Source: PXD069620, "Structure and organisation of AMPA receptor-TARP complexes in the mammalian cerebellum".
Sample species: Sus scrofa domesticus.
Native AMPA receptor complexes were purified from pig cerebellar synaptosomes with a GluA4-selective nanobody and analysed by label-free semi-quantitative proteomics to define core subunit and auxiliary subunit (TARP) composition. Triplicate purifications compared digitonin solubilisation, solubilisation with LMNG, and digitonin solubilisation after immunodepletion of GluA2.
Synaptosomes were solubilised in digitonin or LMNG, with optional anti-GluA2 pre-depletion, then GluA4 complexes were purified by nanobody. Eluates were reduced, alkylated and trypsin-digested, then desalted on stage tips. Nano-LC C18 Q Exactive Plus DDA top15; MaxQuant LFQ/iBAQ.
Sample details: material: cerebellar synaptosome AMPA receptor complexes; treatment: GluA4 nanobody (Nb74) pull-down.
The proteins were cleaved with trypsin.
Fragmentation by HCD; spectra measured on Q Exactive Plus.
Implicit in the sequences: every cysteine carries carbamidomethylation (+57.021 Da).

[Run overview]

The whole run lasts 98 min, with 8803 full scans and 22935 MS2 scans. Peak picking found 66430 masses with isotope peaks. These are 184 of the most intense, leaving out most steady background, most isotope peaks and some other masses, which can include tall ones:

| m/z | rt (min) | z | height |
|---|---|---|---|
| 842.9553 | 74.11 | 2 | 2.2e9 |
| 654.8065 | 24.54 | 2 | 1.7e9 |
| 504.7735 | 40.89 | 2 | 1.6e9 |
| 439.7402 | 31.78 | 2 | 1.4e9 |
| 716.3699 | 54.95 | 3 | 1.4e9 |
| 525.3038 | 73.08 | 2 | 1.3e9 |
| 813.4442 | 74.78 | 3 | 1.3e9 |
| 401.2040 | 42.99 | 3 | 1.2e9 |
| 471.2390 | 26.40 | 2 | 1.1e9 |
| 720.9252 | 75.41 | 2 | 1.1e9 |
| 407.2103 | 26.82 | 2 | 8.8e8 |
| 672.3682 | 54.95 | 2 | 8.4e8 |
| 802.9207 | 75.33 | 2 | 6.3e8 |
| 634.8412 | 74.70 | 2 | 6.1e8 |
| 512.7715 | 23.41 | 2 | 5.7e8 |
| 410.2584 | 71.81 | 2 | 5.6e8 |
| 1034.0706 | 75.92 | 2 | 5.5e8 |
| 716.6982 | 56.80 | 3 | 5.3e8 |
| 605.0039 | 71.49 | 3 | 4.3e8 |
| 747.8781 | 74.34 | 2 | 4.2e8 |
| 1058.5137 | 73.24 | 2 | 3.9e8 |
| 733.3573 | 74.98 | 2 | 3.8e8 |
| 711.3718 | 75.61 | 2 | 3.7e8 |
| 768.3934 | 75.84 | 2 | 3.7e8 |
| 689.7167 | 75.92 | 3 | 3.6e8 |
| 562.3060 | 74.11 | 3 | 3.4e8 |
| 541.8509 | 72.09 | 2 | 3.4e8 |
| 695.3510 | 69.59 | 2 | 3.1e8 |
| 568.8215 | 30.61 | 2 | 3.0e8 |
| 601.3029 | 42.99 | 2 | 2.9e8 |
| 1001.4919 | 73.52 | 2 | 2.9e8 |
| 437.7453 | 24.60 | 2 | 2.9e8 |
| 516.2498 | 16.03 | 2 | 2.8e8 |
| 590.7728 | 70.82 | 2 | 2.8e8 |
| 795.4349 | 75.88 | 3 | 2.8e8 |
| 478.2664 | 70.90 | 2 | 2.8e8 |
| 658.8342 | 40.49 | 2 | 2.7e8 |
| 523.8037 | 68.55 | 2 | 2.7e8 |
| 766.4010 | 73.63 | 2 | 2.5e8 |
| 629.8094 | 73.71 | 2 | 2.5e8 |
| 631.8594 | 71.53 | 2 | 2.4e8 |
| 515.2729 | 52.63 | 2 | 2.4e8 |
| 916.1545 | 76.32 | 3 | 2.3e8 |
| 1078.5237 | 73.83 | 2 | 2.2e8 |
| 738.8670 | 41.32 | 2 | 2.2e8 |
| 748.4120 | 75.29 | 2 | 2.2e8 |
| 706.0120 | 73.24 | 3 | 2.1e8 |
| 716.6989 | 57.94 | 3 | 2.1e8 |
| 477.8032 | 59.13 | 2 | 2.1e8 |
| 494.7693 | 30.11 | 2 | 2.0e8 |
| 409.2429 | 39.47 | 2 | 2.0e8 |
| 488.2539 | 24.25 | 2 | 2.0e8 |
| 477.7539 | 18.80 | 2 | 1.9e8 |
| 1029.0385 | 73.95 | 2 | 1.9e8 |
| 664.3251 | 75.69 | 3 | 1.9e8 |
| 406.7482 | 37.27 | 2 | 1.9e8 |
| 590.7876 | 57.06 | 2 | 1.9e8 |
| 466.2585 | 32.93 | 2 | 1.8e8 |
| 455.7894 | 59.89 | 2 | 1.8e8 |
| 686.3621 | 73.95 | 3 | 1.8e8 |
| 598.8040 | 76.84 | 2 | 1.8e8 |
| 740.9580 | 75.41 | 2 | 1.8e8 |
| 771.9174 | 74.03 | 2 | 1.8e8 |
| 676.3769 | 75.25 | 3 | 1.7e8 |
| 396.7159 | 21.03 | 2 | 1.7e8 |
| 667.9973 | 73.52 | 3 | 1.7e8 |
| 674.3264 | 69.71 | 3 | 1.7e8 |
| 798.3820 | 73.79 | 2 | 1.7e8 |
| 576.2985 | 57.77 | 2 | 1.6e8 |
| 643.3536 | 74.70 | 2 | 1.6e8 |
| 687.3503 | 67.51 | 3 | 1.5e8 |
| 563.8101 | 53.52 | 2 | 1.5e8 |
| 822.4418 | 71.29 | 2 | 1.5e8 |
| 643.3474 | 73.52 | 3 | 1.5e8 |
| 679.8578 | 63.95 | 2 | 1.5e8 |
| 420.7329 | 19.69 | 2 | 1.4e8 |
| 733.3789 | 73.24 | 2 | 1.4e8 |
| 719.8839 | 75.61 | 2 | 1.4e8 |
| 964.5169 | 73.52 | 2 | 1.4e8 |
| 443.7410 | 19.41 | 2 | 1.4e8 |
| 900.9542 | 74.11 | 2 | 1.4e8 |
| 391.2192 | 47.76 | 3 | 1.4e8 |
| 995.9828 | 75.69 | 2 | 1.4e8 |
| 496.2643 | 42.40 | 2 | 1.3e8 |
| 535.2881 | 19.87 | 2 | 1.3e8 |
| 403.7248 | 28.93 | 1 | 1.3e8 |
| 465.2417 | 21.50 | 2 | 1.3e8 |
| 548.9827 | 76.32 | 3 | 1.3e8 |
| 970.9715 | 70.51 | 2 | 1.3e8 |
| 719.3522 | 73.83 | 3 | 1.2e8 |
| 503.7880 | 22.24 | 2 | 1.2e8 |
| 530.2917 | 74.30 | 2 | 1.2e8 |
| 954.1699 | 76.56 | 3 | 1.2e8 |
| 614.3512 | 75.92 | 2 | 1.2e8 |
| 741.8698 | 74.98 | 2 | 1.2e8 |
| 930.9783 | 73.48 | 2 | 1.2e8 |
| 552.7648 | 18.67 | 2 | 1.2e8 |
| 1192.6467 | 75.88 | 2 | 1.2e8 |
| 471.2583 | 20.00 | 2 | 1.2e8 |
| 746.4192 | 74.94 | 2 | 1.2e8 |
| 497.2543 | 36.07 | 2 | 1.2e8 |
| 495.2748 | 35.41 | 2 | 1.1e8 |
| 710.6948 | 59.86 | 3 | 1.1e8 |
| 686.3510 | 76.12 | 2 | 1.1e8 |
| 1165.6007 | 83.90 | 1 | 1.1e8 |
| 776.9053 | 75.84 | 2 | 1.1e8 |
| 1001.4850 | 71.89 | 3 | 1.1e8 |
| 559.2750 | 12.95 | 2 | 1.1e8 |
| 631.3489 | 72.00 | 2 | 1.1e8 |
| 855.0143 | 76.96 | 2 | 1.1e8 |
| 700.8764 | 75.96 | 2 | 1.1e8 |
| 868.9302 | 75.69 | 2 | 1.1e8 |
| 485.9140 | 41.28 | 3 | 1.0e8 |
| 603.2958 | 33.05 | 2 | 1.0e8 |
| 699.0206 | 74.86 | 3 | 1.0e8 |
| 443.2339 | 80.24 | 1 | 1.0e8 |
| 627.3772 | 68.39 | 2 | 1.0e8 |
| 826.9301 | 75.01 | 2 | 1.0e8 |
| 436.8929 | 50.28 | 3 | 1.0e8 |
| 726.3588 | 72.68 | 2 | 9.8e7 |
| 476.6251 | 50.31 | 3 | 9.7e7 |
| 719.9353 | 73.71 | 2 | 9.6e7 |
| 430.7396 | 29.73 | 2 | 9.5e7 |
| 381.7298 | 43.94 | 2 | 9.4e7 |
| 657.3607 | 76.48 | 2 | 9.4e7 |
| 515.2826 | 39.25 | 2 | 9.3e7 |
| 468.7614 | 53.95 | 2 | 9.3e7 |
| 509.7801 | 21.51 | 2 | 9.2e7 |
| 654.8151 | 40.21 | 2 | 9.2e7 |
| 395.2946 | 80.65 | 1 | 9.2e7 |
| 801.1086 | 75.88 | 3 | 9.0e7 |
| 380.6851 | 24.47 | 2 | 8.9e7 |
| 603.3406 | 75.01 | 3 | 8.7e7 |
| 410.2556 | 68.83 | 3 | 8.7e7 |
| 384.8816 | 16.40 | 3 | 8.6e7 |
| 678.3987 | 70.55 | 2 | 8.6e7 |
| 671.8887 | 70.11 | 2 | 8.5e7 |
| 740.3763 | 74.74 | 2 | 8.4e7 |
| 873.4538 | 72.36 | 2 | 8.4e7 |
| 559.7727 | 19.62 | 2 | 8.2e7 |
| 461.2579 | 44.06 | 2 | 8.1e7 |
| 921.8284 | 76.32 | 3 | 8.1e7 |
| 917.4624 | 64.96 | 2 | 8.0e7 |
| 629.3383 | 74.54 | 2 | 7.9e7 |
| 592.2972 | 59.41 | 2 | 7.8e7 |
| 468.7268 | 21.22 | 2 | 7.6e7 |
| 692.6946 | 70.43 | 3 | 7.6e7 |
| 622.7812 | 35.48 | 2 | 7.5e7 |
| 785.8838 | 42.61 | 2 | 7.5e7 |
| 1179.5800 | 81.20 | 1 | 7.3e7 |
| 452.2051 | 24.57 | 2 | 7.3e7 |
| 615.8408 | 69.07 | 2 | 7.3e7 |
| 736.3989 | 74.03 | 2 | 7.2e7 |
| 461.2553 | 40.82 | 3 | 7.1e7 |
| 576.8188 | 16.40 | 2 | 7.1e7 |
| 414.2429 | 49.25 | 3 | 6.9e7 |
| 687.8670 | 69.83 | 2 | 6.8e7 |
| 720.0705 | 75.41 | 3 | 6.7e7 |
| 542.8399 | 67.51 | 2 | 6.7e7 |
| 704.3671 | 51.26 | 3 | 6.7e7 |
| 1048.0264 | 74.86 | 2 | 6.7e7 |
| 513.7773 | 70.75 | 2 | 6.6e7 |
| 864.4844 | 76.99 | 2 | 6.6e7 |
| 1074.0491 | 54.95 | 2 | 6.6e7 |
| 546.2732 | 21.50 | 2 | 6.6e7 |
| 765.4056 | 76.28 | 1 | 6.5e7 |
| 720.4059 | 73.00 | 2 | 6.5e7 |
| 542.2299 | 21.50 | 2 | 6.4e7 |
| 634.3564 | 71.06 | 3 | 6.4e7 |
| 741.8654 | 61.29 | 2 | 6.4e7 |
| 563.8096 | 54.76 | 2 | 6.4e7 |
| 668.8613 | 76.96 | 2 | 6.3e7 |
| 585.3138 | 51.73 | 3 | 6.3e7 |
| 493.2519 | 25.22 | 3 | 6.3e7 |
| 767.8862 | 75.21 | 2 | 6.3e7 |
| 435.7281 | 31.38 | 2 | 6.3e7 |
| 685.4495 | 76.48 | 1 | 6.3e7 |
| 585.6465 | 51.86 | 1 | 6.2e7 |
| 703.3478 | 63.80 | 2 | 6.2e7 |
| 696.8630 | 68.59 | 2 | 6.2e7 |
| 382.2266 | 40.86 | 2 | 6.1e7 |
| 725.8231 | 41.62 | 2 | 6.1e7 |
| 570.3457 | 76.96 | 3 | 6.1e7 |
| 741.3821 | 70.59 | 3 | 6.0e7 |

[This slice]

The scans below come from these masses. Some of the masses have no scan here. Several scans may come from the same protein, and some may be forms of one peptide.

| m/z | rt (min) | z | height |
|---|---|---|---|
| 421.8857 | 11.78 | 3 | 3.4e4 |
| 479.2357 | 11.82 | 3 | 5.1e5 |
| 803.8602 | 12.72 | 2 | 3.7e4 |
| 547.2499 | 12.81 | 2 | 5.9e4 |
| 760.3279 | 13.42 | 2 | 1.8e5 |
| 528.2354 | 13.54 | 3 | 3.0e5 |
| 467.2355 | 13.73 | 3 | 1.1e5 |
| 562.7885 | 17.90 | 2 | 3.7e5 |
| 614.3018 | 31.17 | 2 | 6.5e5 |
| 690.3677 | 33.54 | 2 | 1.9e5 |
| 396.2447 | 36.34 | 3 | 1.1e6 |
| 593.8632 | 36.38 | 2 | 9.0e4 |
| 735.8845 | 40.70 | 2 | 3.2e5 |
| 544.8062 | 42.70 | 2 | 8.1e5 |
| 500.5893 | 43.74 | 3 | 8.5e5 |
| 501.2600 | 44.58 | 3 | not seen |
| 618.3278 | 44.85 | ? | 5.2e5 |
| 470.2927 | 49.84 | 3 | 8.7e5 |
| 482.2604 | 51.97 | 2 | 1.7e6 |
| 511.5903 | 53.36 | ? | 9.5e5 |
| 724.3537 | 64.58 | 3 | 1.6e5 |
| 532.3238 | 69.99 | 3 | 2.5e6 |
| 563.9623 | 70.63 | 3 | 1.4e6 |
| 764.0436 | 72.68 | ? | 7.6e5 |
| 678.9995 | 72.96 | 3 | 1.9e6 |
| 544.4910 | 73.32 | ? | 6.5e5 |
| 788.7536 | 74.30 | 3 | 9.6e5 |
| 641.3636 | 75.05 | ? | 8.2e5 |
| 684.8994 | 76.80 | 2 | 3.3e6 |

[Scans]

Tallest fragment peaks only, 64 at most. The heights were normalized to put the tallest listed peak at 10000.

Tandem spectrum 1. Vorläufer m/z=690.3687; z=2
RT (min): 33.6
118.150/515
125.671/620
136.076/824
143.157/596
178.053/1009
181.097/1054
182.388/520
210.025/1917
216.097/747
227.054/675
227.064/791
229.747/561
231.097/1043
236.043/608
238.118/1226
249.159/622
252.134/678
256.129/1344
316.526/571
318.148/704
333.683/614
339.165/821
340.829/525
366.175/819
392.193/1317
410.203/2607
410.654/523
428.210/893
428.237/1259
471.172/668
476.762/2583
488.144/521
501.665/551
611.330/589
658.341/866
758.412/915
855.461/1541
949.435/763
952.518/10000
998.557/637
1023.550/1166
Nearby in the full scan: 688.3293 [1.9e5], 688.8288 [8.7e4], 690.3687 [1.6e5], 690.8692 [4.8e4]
Fragment annotation:
- 758.412: y8
- 855.461: y9
- 428.237: y9++
- 952.518: y10
- 476.762: y10++
- 1023.550: y11
- 611.330: y13++
- 256.129: b3
- 428.210: b5
- 238.118: b3-H2O
- 339.165: b4-H2O
- 410.203: b5-H2O
Best candidate: TGPTAPPPAALGSSR, 0.90

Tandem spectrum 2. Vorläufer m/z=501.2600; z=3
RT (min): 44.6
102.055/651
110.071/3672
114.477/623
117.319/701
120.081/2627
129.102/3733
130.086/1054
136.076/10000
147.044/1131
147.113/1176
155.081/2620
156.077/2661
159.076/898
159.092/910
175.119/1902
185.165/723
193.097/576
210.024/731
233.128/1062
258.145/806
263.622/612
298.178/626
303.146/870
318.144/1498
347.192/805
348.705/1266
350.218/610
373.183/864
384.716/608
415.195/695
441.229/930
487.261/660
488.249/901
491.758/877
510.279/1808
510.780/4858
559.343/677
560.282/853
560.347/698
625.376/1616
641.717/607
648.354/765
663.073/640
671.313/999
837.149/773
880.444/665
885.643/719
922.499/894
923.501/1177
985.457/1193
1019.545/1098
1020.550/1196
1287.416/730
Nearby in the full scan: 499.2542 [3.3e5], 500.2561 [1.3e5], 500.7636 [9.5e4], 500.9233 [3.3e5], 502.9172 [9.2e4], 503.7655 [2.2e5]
Fragment annotation:
- 147.113: y1
- 347.192: y3
- 559.343: y5
- 348.705: y6++
- 922.499: y8
- 1019.545: y9
- 510.279: y9++
- 318.144: b3
- 129.102: y1-H2O
- 130.086: y1-NH3
- 258.145: y2-H2O
- 233.128: a2
- 350.218: internal HVI
- 415.195: internal PGYP
- 560.282: internal PPEHV
- 102.055: immonium E
- 110.071: immonium H
- 136.076: immonium Y
- 510.780: y9++ isotope
- 560.347: y5 isotope
- 923.501: y8 isotope
- 1020.550: y9 isotope
Best candidate: YPGYPPEHVIAEK picked at isotope +2, 0.99

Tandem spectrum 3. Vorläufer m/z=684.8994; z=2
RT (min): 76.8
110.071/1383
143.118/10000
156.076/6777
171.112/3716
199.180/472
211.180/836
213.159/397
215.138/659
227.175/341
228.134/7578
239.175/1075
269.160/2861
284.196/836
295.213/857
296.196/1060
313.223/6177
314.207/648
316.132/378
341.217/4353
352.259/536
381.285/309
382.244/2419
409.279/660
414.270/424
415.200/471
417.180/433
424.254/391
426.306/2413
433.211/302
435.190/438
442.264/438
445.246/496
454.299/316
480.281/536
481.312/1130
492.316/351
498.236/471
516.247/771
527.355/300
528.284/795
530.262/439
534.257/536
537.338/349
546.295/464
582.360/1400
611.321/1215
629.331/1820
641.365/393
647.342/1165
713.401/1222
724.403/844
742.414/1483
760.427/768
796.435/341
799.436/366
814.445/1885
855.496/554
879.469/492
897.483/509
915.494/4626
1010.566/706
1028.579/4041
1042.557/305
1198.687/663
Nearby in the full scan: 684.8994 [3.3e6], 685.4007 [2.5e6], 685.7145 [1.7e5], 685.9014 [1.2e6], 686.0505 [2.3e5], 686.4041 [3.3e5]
Fragment annotation:
- 156.076: y1
- 269.160: y2
- 382.244: y3
- 481.312: y4
- 582.360: y5
- 713.401: y6
- 814.445: y7
- 915.494: y8
- 1028.579: y9
- 1198.687: y11
- 171.112: b2
- 228.134: b3
- 341.217: b4
- 454.299: b5
- 796.435: y7-H2O
- 897.483: y8-H2O
- 1010.566: y9-H2O
- 537.338: b6-H2O
- 143.118: a2
- 313.223: a4
- 426.306: a5
- 199.180: internal IL-CO
- 213.159: internal VL
- 215.138: internal LT
- 227.175: internal IL
- 284.196: internal LGI
- 296.196: internal TVL-H2O
- 314.207: internal TVL
- 433.211: internal TMTV
- 435.190: internal TTMT
- 445.246: internal MTVL
- 110.071: immonium H
Best candidate: GLGILTTMTVLLH, 0.99

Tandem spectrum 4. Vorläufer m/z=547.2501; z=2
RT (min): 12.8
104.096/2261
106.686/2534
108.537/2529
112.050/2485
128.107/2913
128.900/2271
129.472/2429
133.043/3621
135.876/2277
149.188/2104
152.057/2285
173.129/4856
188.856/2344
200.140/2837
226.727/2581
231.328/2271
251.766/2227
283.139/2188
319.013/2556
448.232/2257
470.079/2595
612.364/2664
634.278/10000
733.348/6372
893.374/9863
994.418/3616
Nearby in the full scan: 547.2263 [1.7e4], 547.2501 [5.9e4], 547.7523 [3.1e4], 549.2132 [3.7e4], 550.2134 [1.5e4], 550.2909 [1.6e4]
Fragment annotation:
- 634.278: y5
- 733.348: y6
- 893.374: y7
- 994.418: y8
- 173.129: a2
- 133.043: immonium C(cam)
Best candidate: VTCVDQSER, 0.90

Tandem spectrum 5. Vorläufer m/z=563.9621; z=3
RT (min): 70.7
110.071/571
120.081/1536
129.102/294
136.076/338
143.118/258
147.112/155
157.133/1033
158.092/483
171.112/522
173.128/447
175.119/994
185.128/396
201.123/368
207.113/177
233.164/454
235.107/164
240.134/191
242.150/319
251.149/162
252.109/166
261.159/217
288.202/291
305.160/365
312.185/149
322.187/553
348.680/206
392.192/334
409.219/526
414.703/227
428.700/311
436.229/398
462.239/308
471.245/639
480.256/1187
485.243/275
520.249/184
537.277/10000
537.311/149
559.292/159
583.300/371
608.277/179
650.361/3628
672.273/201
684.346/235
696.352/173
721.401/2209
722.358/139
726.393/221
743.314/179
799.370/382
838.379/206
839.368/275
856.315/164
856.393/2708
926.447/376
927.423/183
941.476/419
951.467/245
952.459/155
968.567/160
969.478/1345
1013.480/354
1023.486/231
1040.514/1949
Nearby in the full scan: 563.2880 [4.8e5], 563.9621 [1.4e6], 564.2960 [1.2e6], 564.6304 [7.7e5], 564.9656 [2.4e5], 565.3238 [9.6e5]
Fragment annotation:
- 175.119: y1
- 409.219: y3
- 480.256: y4
- 537.277: y5
- 650.361: y6
- 721.401: y7
- 185.128: b2
- 322.187: b3
- 436.229: b4
- 583.300: b5
- 684.346: b6
- 799.370: b7
- 856.393: b8
- 428.700: b8++
- 969.478: b9
- 485.243: b9++
- 1040.514: b10
- 158.092: y1-NH3
- 305.160: y2-NH3
- 392.192: y3-NH3
- 520.249: y5-NH3
- 838.379: b8-H2O
- 839.368: b8-NH3
- 951.467: b9-H2O
- 952.459: b9-NH3
- 1023.486: b10-NH3
- 157.133: a2
- 941.476: a9
- 143.118: internal GL-CO
- 171.112: internal GL
- 207.113: internal SF-CO
- 235.107: internal SF
- 242.150: internal GLA
- 252.109: internal HN
- 110.071: immonium H
- 120.081: immonium F
Best candidate: LAHNFTDGLAIGASFR, 0.99

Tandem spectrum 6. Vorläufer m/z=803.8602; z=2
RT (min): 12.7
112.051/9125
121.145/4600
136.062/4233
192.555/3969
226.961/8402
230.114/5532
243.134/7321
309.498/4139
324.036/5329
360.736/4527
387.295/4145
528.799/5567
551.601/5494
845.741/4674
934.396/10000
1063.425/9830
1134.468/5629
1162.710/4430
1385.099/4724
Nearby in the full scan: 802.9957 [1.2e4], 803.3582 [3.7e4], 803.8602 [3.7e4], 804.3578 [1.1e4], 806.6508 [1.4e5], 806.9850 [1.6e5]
Fragment annotation:
- 934.396: y12
- 1063.425: y13
- 1134.468: y14
- 243.134: b2
Best candidate: LETQAEEGGGGGSSGGGR picked at isotope +1, 0.60

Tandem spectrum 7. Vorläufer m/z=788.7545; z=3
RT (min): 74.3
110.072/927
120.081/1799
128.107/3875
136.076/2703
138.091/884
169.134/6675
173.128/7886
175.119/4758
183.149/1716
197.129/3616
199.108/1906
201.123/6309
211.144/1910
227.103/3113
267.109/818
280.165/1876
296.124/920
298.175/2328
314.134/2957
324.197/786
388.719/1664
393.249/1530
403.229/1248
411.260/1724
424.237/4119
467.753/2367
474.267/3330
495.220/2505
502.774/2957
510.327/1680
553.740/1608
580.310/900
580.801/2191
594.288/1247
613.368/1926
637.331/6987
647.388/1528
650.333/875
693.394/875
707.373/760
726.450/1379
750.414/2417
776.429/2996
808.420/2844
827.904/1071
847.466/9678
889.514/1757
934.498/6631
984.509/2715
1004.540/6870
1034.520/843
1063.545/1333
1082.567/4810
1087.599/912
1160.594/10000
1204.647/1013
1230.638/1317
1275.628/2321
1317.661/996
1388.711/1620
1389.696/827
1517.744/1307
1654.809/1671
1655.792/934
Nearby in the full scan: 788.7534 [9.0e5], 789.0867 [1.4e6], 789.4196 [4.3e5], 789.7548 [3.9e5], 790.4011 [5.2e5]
Fragment annotation:
- 175.119: y1
- 403.229: y3
- 474.267: y4
- 637.331: y5
- 750.414: y6
- 847.466: y7
- 424.237: y7++
- 934.498: y8
- 467.753: y8++
- 1063.545: y9
- 1160.594: y10
- 580.801: y10++
- 1275.628: y11
- 1388.711: y12
- 1517.744: y13
- 1654.809: y14
- 827.904: y14++
- 984.509: y17++
- 1082.567: y19++
- 201.123: b2
- 298.175: b3
- 1204.647: b11
- 280.165: b3-H2O
- 173.128: a2
- 169.134: internal PV-CO
- 183.149: internal PL-CO
- 197.129: internal PV
- 199.108: internal TP
- 211.144: internal PL
- 227.103: internal PE
- 267.109: internal HE
- 296.124: internal PES-H2O
- 314.134: internal PES
- 411.260: internal PVTI
- 495.220: internal HEID
- 510.327: internal PVTIV
- 647.388: internal PVTIVH
- 110.072: immonium H
- 136.076: immonium Y
Best candidate: VTPVTIVHEIDPESPLYALDR, 0.99

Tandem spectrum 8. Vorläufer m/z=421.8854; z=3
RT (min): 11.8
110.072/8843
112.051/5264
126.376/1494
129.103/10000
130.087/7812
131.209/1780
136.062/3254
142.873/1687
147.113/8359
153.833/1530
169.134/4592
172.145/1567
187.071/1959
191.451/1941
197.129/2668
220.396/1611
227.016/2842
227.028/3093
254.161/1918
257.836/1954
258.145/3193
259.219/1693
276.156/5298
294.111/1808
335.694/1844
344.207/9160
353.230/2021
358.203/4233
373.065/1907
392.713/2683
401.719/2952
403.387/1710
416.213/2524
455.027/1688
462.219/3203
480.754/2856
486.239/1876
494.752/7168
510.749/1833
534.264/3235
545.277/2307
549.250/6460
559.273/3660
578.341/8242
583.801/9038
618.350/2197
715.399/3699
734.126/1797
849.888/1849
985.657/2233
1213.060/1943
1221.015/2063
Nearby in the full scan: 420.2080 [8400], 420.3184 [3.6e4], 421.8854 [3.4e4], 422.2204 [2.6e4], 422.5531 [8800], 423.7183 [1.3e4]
Fragment annotation:
- 147.113: y1
- 276.156: y2
- 462.219: y4
- 549.250: y5
- 534.264: y9++
- 583.801: y10++
- 197.129: b2
- 353.230: b3
- 578.341: b5
- 715.399: b6
- 358.203: b6++
- 401.719: b7++
- 494.752: b9++
- 559.273: b10++
- 129.103: y1-H2O
- 130.087: y1-NH3
- 258.145: y2-H2O
- 392.713: b7-H2O++
- 486.239: b9-NH3++
- 169.134: a2
- 416.213: precursor-NH3+++
- 187.071: internal GE
- 254.161: internal RP
- 110.072: immonium H
Best candidate: PVRPQHSGEEK, 0.99

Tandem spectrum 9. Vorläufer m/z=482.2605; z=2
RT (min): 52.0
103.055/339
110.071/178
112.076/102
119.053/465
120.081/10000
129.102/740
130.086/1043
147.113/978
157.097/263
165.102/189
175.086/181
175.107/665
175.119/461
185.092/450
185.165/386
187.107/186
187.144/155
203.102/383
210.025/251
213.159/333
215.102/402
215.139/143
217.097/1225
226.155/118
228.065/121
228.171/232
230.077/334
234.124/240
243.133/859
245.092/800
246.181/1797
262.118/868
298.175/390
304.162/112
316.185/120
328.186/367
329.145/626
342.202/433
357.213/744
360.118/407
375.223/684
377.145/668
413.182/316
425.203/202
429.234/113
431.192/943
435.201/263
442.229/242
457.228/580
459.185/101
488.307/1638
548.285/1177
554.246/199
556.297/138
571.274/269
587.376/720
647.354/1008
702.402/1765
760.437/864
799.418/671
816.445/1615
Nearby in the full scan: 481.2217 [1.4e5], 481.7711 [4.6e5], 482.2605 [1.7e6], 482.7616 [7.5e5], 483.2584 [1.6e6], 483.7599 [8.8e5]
Fragment annotation:
- 147.113: y1
- 246.181: y2
- 375.223: y3
- 488.307: y4
- 587.376: y5
- 702.402: y6
- 816.445: y7
- 262.118: b2
- 377.145: b3
- 129.102: y1-H2O
- 130.086: y1-NH3
- 228.171: y2-H2O
- 357.213: y3-H2O
- 799.418: y7-NH3
- 245.092: b2-NH3
- 360.118: b3-NH3
- 459.185: b4-NH3
- 234.124: a2
- 185.165: internal VL-CO
- 187.107: internal DV-CO
- 213.159: internal VL
- 215.102: internal DV
- 215.139: internal LE-CO
- 230.077: internal ND
- 243.133: internal LE
- 328.186: internal DVL
- 329.145: internal NDV
- 342.202: internal VLE
- 442.229: internal NDVL
- 457.228: internal DVLE
- 120.081: immonium F
Best candidate: FNDVLEVK, 0.99

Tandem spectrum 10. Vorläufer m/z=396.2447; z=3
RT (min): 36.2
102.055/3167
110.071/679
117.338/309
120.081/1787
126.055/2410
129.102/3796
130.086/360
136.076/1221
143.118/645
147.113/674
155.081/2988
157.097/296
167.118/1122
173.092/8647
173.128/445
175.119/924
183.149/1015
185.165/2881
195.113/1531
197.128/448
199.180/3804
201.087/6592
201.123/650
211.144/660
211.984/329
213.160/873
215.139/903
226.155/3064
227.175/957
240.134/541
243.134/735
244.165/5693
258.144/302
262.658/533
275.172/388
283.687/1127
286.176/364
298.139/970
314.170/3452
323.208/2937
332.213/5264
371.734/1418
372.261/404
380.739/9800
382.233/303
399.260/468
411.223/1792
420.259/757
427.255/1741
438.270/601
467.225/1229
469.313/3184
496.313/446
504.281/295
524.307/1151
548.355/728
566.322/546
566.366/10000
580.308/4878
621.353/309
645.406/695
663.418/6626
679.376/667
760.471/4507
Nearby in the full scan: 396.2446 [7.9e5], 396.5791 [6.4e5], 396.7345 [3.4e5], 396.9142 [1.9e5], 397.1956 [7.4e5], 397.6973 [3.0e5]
Fragment annotation:
- 147.113: y1
- 244.165: y2
- 372.261: y3
- 469.313: y4
- 566.366: y5
- 283.687: y5++
- 663.418: y6
- 332.213: y6++
- 760.471: y7
- 380.739: y7++
- 201.087: b2
- 314.170: b3
- 427.255: b4
- 524.307: b5
- 129.102: y1-H2O
- 130.086: y1-NH3
- 226.155: y2-H2O
- 275.172: y5-NH3++
- 173.092: a2
- 286.176: a3
- 399.260: a4
- 496.313: a5
- 167.118: internal PP-CO
- 183.149: internal IP-CO
- 195.113: internal PP
- 199.180: internal II-CO
- 211.144: internal IP
- 215.139: internal EI-CO
- 227.175: internal II
- 243.134: internal EI
- 323.208: internal PPK
- 420.259: internal PPPK
- 102.055: immonium E
Best candidate: AEIIPPPPKPK, 0.99

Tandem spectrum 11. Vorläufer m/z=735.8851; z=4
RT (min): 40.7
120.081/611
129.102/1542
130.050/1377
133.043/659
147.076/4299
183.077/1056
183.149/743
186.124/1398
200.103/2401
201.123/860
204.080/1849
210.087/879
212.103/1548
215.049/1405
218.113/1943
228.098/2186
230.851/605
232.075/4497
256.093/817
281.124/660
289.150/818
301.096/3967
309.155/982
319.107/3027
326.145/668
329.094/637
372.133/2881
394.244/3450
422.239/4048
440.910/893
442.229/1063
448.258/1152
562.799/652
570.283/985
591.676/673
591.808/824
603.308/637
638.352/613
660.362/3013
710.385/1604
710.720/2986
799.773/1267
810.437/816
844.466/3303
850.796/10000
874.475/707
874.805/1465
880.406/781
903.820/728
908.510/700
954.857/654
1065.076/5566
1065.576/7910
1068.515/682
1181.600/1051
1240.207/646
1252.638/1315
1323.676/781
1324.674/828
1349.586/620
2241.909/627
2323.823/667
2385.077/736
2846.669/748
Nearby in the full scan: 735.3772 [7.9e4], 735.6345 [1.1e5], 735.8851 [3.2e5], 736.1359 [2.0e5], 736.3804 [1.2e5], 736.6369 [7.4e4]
Fragment annotation:
- 448.258: y8++
- 660.362: y12++
- 844.466: y16++
- 908.510: y17++
- 1065.076: y20++
- 710.385: y20+++
- 850.796: y25+++
- 874.475: y26+++
- 232.075: b2
- 319.107: b3
- 301.096: b3-H2O
- 372.133: b4-H2O
- 1323.676: b27-H2O++
- 204.080: a2
- 212.103: internal PGG
- 309.155: internal PGGP
- 422.239: internal PGGPI
- 442.229: internal PSEK
- 133.043: immonium C(cam)
- 710.720: y20+++ isotope
- 874.805: y26+++ isotope
- 1065.576: y20++ isotope
Best candidate: ACSAPGGPIPSEKPATVPQAQPATPRPTR picked at isotope +1, 0.90

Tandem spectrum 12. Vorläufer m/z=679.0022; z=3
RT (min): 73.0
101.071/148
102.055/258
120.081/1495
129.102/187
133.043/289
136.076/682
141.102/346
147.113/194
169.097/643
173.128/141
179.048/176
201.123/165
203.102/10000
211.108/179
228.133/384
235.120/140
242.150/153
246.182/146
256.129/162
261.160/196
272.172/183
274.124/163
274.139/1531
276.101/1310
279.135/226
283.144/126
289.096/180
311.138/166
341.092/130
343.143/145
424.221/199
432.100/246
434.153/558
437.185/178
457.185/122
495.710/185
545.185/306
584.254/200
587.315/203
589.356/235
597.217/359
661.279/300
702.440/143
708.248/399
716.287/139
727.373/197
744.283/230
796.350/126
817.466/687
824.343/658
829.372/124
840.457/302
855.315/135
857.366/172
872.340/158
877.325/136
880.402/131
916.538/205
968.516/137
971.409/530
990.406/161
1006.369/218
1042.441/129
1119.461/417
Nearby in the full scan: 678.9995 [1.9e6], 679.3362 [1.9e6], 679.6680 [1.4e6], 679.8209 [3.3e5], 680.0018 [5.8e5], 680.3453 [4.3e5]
Fragment annotation:
- 147.113: y1
- 246.182: y2
- 589.356: y5
- 702.440: y6
- 817.466: y7
- 916.538: y8
- 990.406: b8
- 495.710: b8++
- 1119.461: b9
- 129.102: y1-H2O
- 102.055: immonium E
- 120.081: immonium F
- 133.043: immonium C(cam)
- 136.076: immonium Y
Best candidate: IPHFGYCDEVDLTELVK, 0.85

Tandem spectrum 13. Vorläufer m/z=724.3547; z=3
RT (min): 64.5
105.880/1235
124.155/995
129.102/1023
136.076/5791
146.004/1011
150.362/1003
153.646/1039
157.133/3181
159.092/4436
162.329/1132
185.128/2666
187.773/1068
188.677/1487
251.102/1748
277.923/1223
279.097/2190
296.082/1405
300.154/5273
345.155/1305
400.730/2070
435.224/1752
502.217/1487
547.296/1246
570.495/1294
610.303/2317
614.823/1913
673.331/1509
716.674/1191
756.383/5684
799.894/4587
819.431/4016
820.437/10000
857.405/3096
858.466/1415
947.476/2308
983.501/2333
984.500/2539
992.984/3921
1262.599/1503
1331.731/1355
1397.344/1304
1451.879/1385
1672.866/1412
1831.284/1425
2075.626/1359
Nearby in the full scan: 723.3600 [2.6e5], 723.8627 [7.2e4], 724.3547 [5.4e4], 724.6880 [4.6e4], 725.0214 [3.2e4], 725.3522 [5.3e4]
Fragment annotation:
- 547.296: y4
- 400.730: y6++
- 614.823: y10++
- 756.383: y13++
- 799.894: y14++
- 857.405: y15++
- 992.984: y18++
- 345.155: b3
- 300.154: internal EAV
- 159.092: immonium W
Best candidate: WGTLDSPGEAVEEPRPQFR, 0.90

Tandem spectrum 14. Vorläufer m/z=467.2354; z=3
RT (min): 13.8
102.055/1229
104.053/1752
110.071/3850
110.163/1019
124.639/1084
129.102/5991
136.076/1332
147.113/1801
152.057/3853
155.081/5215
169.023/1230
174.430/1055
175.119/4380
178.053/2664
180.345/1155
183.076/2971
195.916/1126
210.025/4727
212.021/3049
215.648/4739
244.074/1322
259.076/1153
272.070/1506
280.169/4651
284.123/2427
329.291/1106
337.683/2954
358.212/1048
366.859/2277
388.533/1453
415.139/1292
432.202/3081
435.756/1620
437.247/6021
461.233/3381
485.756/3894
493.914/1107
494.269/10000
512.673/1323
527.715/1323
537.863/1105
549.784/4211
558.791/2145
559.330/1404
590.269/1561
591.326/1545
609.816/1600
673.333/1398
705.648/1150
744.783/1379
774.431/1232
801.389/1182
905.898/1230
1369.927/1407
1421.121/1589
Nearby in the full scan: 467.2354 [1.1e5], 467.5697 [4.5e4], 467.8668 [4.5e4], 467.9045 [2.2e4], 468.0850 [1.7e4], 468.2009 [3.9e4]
Fragment annotation:
- 175.119: y1
- 215.648: y3++
- 559.330: y4
- 280.169: y4++
- 337.683: y5++
- 437.247: y7++
- 494.269: y8++
- 558.791: y9++
- 183.076: b2
- 284.123: b3
- 485.756: y8-NH3++
- 549.784: y9-H2O++
- 155.081: a2
- 461.233: precursor-H2O+++
- 102.055: immonium E
Best candidate: (-17.03)-QATENAKDEVRR, 0.99

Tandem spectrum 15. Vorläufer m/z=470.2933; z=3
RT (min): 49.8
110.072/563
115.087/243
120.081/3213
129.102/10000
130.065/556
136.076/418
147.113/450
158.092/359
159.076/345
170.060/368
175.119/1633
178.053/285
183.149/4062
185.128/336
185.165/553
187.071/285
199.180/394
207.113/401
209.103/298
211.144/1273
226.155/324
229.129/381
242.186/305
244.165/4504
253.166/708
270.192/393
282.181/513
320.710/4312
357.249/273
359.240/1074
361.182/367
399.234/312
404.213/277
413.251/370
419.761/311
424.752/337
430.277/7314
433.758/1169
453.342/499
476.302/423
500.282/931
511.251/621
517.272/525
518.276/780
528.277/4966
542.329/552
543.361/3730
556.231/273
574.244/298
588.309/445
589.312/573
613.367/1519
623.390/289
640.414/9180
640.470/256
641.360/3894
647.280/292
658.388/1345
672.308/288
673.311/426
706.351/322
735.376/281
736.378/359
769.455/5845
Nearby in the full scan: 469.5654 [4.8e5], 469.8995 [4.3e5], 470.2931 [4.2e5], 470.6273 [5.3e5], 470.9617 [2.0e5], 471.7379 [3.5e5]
Fragment annotation:
- 175.119: y1
- 359.240: y3
- 430.277: y4
- 543.361: y5
- 640.414: y6
- 320.710: y6++
- 270.192: b2
- 399.234: b3
- 528.277: b4
- 641.360: b5
- 769.455: b6
- 433.758: b7++
- 158.092: y1-NH3
- 229.129: y2-NH3
- 413.251: y4-NH3
- 623.390: y6-NH3
- 253.166: b2-NH3
- 511.251: b4-NH3
- 424.752: b7-H2O++
- 500.282: a4
- 613.367: a5
- 183.149: internal PI-CO
- 185.128: internal IA
- 211.144: internal PI
- 226.155: internal KP
- 242.186: internal LK
- 282.181: internal PIA
Best candidate: LREELKPIALAR, 0.99

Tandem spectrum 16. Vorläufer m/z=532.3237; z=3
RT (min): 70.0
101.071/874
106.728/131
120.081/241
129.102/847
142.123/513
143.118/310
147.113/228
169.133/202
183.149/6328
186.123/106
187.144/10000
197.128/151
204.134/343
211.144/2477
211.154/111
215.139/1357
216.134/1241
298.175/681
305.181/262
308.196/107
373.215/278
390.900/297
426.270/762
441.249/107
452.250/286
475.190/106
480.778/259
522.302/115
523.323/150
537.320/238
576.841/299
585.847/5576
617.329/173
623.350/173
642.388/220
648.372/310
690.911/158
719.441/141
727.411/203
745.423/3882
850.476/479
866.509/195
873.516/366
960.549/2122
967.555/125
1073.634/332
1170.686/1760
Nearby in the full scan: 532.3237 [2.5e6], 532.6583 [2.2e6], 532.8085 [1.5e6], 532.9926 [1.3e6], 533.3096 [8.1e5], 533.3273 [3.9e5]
Fragment annotation:
- 147.113: y1
- 204.134: y2
- 305.181: y3
- 452.250: y4
- 648.372: y6
- 745.423: y7
- 373.215: y7++
- 873.516: y8
- 960.549: y9
- 480.778: y9++
- 1073.634: y10
- 537.320: y10++
- 1170.686: y11
- 585.847: y11++
- 642.388: y12++
- 690.911: y13++
- 215.139: b2
- 129.102: y1-H2O
- 186.123: y2-H2O
- 727.411: y7-H2O
- 576.841: y11-H2O++
- 197.128: b2-H2O
- 187.144: a2
- 183.149: internal IP-CO
- 211.144: internal IP
- 216.134: internal SK
- 298.175: internal PIS
- 308.196: internal PIP
- 426.270: internal PISK
- 441.249: internal PPVF
- 523.323: internal PISKP
- 120.081: immonium F
Best candidate: TIPIPISKPPVFTGK, 0.99

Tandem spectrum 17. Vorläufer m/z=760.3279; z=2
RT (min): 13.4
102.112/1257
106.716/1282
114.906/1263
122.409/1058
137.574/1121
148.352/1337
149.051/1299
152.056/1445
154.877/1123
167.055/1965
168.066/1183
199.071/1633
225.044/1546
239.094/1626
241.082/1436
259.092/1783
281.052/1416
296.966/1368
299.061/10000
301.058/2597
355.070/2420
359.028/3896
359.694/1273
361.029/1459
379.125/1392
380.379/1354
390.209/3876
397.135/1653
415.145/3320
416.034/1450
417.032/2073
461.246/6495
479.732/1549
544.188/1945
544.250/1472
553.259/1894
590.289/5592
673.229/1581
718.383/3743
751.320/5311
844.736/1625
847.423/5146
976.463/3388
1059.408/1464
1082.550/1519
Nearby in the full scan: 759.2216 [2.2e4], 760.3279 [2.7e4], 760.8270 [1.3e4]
Fragment annotation:
- 390.209: y4
- 461.246: y5
- 590.289: y6
- 718.383: y7
- 359.694: y7++
- 847.423: y8
- 976.463: y9
- 553.259: y10++
- 199.071: b2
- 415.145: b4
- 544.188: b5
- 673.229: b6
- 1059.408: b9
- 479.732: y9-H2O++
- 544.250: y10-H2O++
- 397.135: b4-H2O
- 751.320: precursor-H2O++
- 241.082: internal EE-H2O
- 259.092: internal EE
Best candidate: (-17.03)-QSSEEEEKEAGASR, 0.99

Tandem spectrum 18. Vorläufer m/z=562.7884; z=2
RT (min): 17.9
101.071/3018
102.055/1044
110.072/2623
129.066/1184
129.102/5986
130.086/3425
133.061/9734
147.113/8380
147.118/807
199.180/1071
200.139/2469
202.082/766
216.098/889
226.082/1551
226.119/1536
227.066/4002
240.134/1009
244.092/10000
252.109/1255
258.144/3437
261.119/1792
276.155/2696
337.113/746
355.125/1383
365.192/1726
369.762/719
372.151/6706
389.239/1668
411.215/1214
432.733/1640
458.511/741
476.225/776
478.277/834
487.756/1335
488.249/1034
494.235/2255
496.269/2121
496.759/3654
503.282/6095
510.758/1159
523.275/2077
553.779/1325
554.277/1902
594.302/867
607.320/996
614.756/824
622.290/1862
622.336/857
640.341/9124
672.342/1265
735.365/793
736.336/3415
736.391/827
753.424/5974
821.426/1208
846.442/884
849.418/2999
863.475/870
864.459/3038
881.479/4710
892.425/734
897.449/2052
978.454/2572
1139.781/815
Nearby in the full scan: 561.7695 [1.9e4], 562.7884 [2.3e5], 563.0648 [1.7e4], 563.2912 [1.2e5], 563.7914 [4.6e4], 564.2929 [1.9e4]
Fragment annotation:
- 147.113: y1
- 276.155: y2
- 389.239: y3
- 503.282: y4
- 640.341: y5
- 753.424: y6
- 881.479: y7
- 244.092: b2
- 372.151: b3
- 622.290: b5
- 736.336: b6
- 849.418: b7
- 978.454: b8
- 129.102: y1-H2O
- 130.086: y1-NH3
- 258.144: y2-H2O
- 622.336: y5-H2O
- 736.391: y6-NH3
- 863.475: y7-H2O
- 864.459: y7-NH3
- 432.733: y7-NH3++
- 496.269: y8-H2O++
- 496.759: y8-NH3++
- 226.082: b2-H2O
- 227.066: b2-NH3
- 355.125: b3-NH3
- 216.098: a2
- 594.302: a5
- 821.426: a7
- 553.779: precursor-H2O++
- 554.277: precursor-NH3++
- 252.109: internal HN
- 365.192: internal LHN
- 478.277: internal LHNL
- 494.235: internal HNLE
- 101.071: immonium Q
- 102.055: immonium E
- 110.072: immonium H
Best candidate: DQQLHNLEK, 0.99

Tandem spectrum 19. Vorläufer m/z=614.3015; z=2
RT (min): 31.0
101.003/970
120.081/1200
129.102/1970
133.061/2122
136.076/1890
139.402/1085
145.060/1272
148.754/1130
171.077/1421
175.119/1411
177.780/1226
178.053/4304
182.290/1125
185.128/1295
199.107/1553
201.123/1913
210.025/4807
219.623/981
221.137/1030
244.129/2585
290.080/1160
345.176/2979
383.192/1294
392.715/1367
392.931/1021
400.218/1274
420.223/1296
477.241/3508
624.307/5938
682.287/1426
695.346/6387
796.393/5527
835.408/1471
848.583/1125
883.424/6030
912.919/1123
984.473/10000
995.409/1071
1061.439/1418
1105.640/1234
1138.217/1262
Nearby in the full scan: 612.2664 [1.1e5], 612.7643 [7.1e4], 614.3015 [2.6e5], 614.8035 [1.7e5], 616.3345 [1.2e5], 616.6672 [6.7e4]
Fragment annotation:
- 175.119: y1
- 477.241: y5
- 624.307: y6
- 695.346: y7
- 796.393: y8
- 883.424: y9
- 984.473: y10
- 145.060: b2
- 244.129: b3
- 345.176: b4
- 201.123: internal VT
- 120.081: immonium F
Best candidate: SGVTSTAFSTGGR, 0.99

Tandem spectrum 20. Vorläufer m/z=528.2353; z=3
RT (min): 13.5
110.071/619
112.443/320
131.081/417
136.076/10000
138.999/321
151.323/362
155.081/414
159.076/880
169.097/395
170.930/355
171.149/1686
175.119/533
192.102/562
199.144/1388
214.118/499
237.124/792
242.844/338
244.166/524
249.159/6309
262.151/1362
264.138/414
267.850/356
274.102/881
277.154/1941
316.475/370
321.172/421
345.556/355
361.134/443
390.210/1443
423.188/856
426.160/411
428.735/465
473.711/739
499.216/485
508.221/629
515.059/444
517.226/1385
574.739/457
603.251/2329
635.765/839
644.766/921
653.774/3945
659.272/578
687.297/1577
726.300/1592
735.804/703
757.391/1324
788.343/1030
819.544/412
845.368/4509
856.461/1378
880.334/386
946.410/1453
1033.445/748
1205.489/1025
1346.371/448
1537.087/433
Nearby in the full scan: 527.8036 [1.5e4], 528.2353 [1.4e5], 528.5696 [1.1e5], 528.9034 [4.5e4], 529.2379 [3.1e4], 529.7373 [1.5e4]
Fragment annotation:
- 175.119: y1
- 262.151: y2
- 390.210: y3
- 264.138: y4++
- 687.297: y5
- 788.343: y6
- 845.368: y7
- 423.188: y7++
- 946.410: y8
- 473.711: y8++
- 1033.445: y9
- 517.226: y9++
- 574.739: y10++
- 1205.489: y11
- 603.251: y11++
- 653.774: y12++
- 277.154: b2
- 508.221: y9-H2O++
- 644.766: y12-H2O++
- 726.300: y13-H2O++
- 249.159: a2
- 131.081: internal TG-CO
- 159.076: internal TG
- 274.102: internal TGD
- 361.134: internal TGDS
- 110.071: immonium H
- 136.076: immonium Y
Best candidate: IYTGDSTGTCHQSR, 0.99

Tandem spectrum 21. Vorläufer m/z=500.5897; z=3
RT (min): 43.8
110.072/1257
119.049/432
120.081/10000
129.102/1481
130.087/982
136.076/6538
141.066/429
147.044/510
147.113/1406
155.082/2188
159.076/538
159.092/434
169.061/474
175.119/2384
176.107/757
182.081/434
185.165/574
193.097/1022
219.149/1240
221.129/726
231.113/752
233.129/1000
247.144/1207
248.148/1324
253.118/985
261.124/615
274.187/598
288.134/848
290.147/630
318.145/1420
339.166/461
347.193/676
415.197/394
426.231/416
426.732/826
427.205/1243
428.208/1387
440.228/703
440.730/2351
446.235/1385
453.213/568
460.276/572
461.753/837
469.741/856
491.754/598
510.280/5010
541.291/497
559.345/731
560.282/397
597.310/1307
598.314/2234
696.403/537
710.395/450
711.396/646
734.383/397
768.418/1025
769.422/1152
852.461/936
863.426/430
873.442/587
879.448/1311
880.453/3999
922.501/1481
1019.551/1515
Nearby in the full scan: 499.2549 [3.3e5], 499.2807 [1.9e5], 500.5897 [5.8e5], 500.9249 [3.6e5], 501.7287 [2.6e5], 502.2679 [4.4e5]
Fragment annotation:
- 147.113: y1
- 347.193: y3
- 460.276: y4
- 559.345: y5
- 696.403: y6
- 922.501: y8
- 461.753: y8++
- 1019.551: y9
- 510.280: y9++
- 446.235: y12+++
- 261.124: b2
- 318.145: b3
- 129.102: y1-H2O
- 130.087: y1-NH3
- 233.129: a2
- 290.147: a3
- 415.197: internal PGYP
- 560.282: internal PPEHV
- 110.072: immonium H
- 136.076: immonium Y
Best candidate: YPGYPPEHVIAEK, 0.99

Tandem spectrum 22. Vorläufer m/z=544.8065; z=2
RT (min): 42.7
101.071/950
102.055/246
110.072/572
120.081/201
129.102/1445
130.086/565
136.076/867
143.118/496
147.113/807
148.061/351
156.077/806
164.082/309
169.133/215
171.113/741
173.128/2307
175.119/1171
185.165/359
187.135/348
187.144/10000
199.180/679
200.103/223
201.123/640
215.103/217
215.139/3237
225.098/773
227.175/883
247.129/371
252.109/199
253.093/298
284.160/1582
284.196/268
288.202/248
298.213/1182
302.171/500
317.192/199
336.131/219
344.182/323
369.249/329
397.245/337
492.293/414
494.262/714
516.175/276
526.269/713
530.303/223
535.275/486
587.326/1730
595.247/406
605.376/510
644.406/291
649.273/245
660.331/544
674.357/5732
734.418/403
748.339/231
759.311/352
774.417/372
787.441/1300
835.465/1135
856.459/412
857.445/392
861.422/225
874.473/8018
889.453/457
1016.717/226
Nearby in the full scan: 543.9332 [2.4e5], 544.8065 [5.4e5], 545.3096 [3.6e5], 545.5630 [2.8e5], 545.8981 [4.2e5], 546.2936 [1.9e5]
Fragment annotation:
- 175.119: y1
- 288.202: y2
- 530.303: y4
- 587.326: y5
- 674.357: y6
- 787.441: y7
- 874.473: y8
- 215.139: b2
- 302.171: b3
- 856.459: y8-H2O
- 857.445: y8-NH3
- 284.160: b3-H2O
- 397.245: b4-H2O
- 187.144: a2
- 173.128: internal LS-CO
- 201.123: internal LS
- 101.071: immonium Q
Best candidate: TLSISGNQLR, 0.99

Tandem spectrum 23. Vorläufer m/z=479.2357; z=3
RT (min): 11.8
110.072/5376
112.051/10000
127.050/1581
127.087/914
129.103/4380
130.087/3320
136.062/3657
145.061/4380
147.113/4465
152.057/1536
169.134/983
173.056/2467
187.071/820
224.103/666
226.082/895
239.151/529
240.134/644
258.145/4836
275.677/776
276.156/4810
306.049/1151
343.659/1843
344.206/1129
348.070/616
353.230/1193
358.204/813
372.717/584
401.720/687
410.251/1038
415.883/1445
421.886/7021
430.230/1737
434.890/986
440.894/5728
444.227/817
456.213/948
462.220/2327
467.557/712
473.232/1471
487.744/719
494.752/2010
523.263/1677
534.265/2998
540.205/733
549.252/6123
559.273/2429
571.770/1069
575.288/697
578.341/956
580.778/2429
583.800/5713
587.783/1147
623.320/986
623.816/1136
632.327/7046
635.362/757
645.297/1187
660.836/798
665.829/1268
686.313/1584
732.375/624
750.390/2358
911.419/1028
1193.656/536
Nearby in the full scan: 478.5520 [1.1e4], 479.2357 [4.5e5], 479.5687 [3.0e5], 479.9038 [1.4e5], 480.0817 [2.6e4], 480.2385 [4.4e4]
Compared with scan 8, this peptide measures about 172.05 Da heavier. The peaks in common include scan 8's y1, y2, y4, y5, y9++ and y10++. Moved by the same mass, divided by the ion's charge: that scan's b5 to 750.390 (b7 here), b6++ to 444.227 (b8++ here), b7++ to 487.744 (b9++ here), b9++ to 580.778 (b11++ here), b10++ to 645.297 (b12++ here).
Fragment annotation:
- 147.113: y1
- 276.156: y2
- 462.220: y4
- 549.252: y5
- 686.313: y6
- 343.659: y6++
- 911.419: y8
- 456.213: y8++
- 534.265: y9++
- 583.800: y10++
- 632.327: y11++
- 421.886: y11+++
- 660.836: y12++
- 440.894: y12+++
- 173.056: b2
- 750.390: b7
- 444.227: b8++
- 487.744: b9++
- 580.778: b11++
- 645.297: b12++
- 129.103: y1-H2O
- 130.087: y1-NH3
- 258.145: y2-H2O
- 575.288: y10-NH3++
- 623.320: y11-H2O++
- 623.816: y11-NH3++
- 732.375: b7-H2O
- 571.770: b11-H2O++
- 145.061: a2
- 473.232: precursor-H2O+++
- 187.071: internal GE
- 353.230: internal PVR
- 410.251: internal GPVR
- 578.341: internal PVRPQ
- 110.072: immonium H
Best candidate: DGPVRPQHSGEEK, 0.99

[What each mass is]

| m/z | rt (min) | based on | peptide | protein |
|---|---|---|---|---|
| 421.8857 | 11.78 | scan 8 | PVRPQHSGEEK | SLC39A7 |
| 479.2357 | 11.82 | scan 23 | DGPVRPQHSGEEK | SLC39A7 |
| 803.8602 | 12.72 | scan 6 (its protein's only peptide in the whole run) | LETQAEEGGGGGSSGGGR picked at isotope +1 (uncertain) | Anoctamin (A0A480DU69), if the peptide is right (rests on one peptide) |
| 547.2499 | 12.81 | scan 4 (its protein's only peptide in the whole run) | VTCVDQSER | C2CD2L (rests on one peptide) |
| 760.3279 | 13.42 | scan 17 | (-17.03)-QSSEEEEKEAGASR | SLC39A7 |
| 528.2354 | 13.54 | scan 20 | IYTGDSTGTCHQSR | KCNJ16 |
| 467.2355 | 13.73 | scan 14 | (-17.03)-QATENAKDEVRR | EEF1G |
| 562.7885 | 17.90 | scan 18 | DQQLHNLEK | KCNJ16 |
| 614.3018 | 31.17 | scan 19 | SGVTSTAFSTGGR | TNR |
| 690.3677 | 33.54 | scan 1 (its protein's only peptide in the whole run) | TGPTAPPPAALGSSR | Coiled-coil-helix-coiled-coil-helix domain containing 6 (A0A4X1TXE3) (rests on one peptide) |
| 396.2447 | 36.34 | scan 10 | AEIIPPPPKPK | DBT |
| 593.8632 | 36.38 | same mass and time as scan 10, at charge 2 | AEIIPPPPKPK | DBT |
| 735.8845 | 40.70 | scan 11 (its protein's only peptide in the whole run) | ACSAPGGPIPSEKPATVPQAQPATPRPTR picked at isotope +1 | C2CD2L (rests on one peptide) |
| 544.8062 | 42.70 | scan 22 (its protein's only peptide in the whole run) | TLSISGNQLR | Leucine-rich repeat-containing protein 57 (A0A8D1WUH8) (rests on one peptide) |
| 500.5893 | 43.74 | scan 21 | YPGYPPEHVIAEK | KCNJ16 |
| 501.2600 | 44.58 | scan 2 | YPGYPPEHVIAEK picked at isotope +2 | KCNJ16 |
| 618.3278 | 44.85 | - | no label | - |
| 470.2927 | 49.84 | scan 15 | LREELKPIALAR | DBT |
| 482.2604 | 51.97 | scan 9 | FNDVLEVK | KCNJ16 |
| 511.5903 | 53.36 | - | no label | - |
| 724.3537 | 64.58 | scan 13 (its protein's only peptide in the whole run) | WGTLDSPGEAVEEPRPQFR | Anoctamin (A0A480DU69) (rests on one peptide) |
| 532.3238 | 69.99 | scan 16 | TIPIPISKPPVFTGK | DBT |
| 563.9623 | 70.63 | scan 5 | LAHNFTDGLAIGASFR | SLC39A7 |
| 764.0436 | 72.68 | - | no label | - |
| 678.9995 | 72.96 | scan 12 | IPHFGYCDEVDLTELVK | DBT |
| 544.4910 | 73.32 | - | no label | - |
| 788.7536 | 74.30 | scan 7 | VTPVTIVHEIDPESPLYALDR | KCNJ16 |
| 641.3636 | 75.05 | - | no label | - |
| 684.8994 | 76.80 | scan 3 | GLGILTTMTVLLH | SLC39A7 |

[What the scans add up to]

- Scans 2, 7, 9, 18, 20 and 21: 5 peptides of Inward rectifier potassium channel 16 (KCNJ16, A0A8D0P7X0). These scans cover residues 17-29, 248-268, 283-296, 310-317 and 348-356 of its 419 residues.
- Scans 3, 5, 8, 17 and 23: 5 peptides of Zinc transporter SLC39A7 (SLC39A7, Q29175). These scans cover residues 277-290, 301-313, 330-345 and 349-361 of its 473 residues.
- Scans 4 and 11: 2 peptides of C2CD2 like (C2CD2L, A0A8D1SA59). These scans cover residues 140-148 and 259-287 of its 707 residues.
- Scans 10, 12, 15 and 16: 4 peptides of Dihydrolipoamide acetyltransferase component of pyruvate dehydrogenase complex (DBT, A0A5G2QFH7). These scans cover residues 470-480, 483-497 and 520-548 of its 729 residues.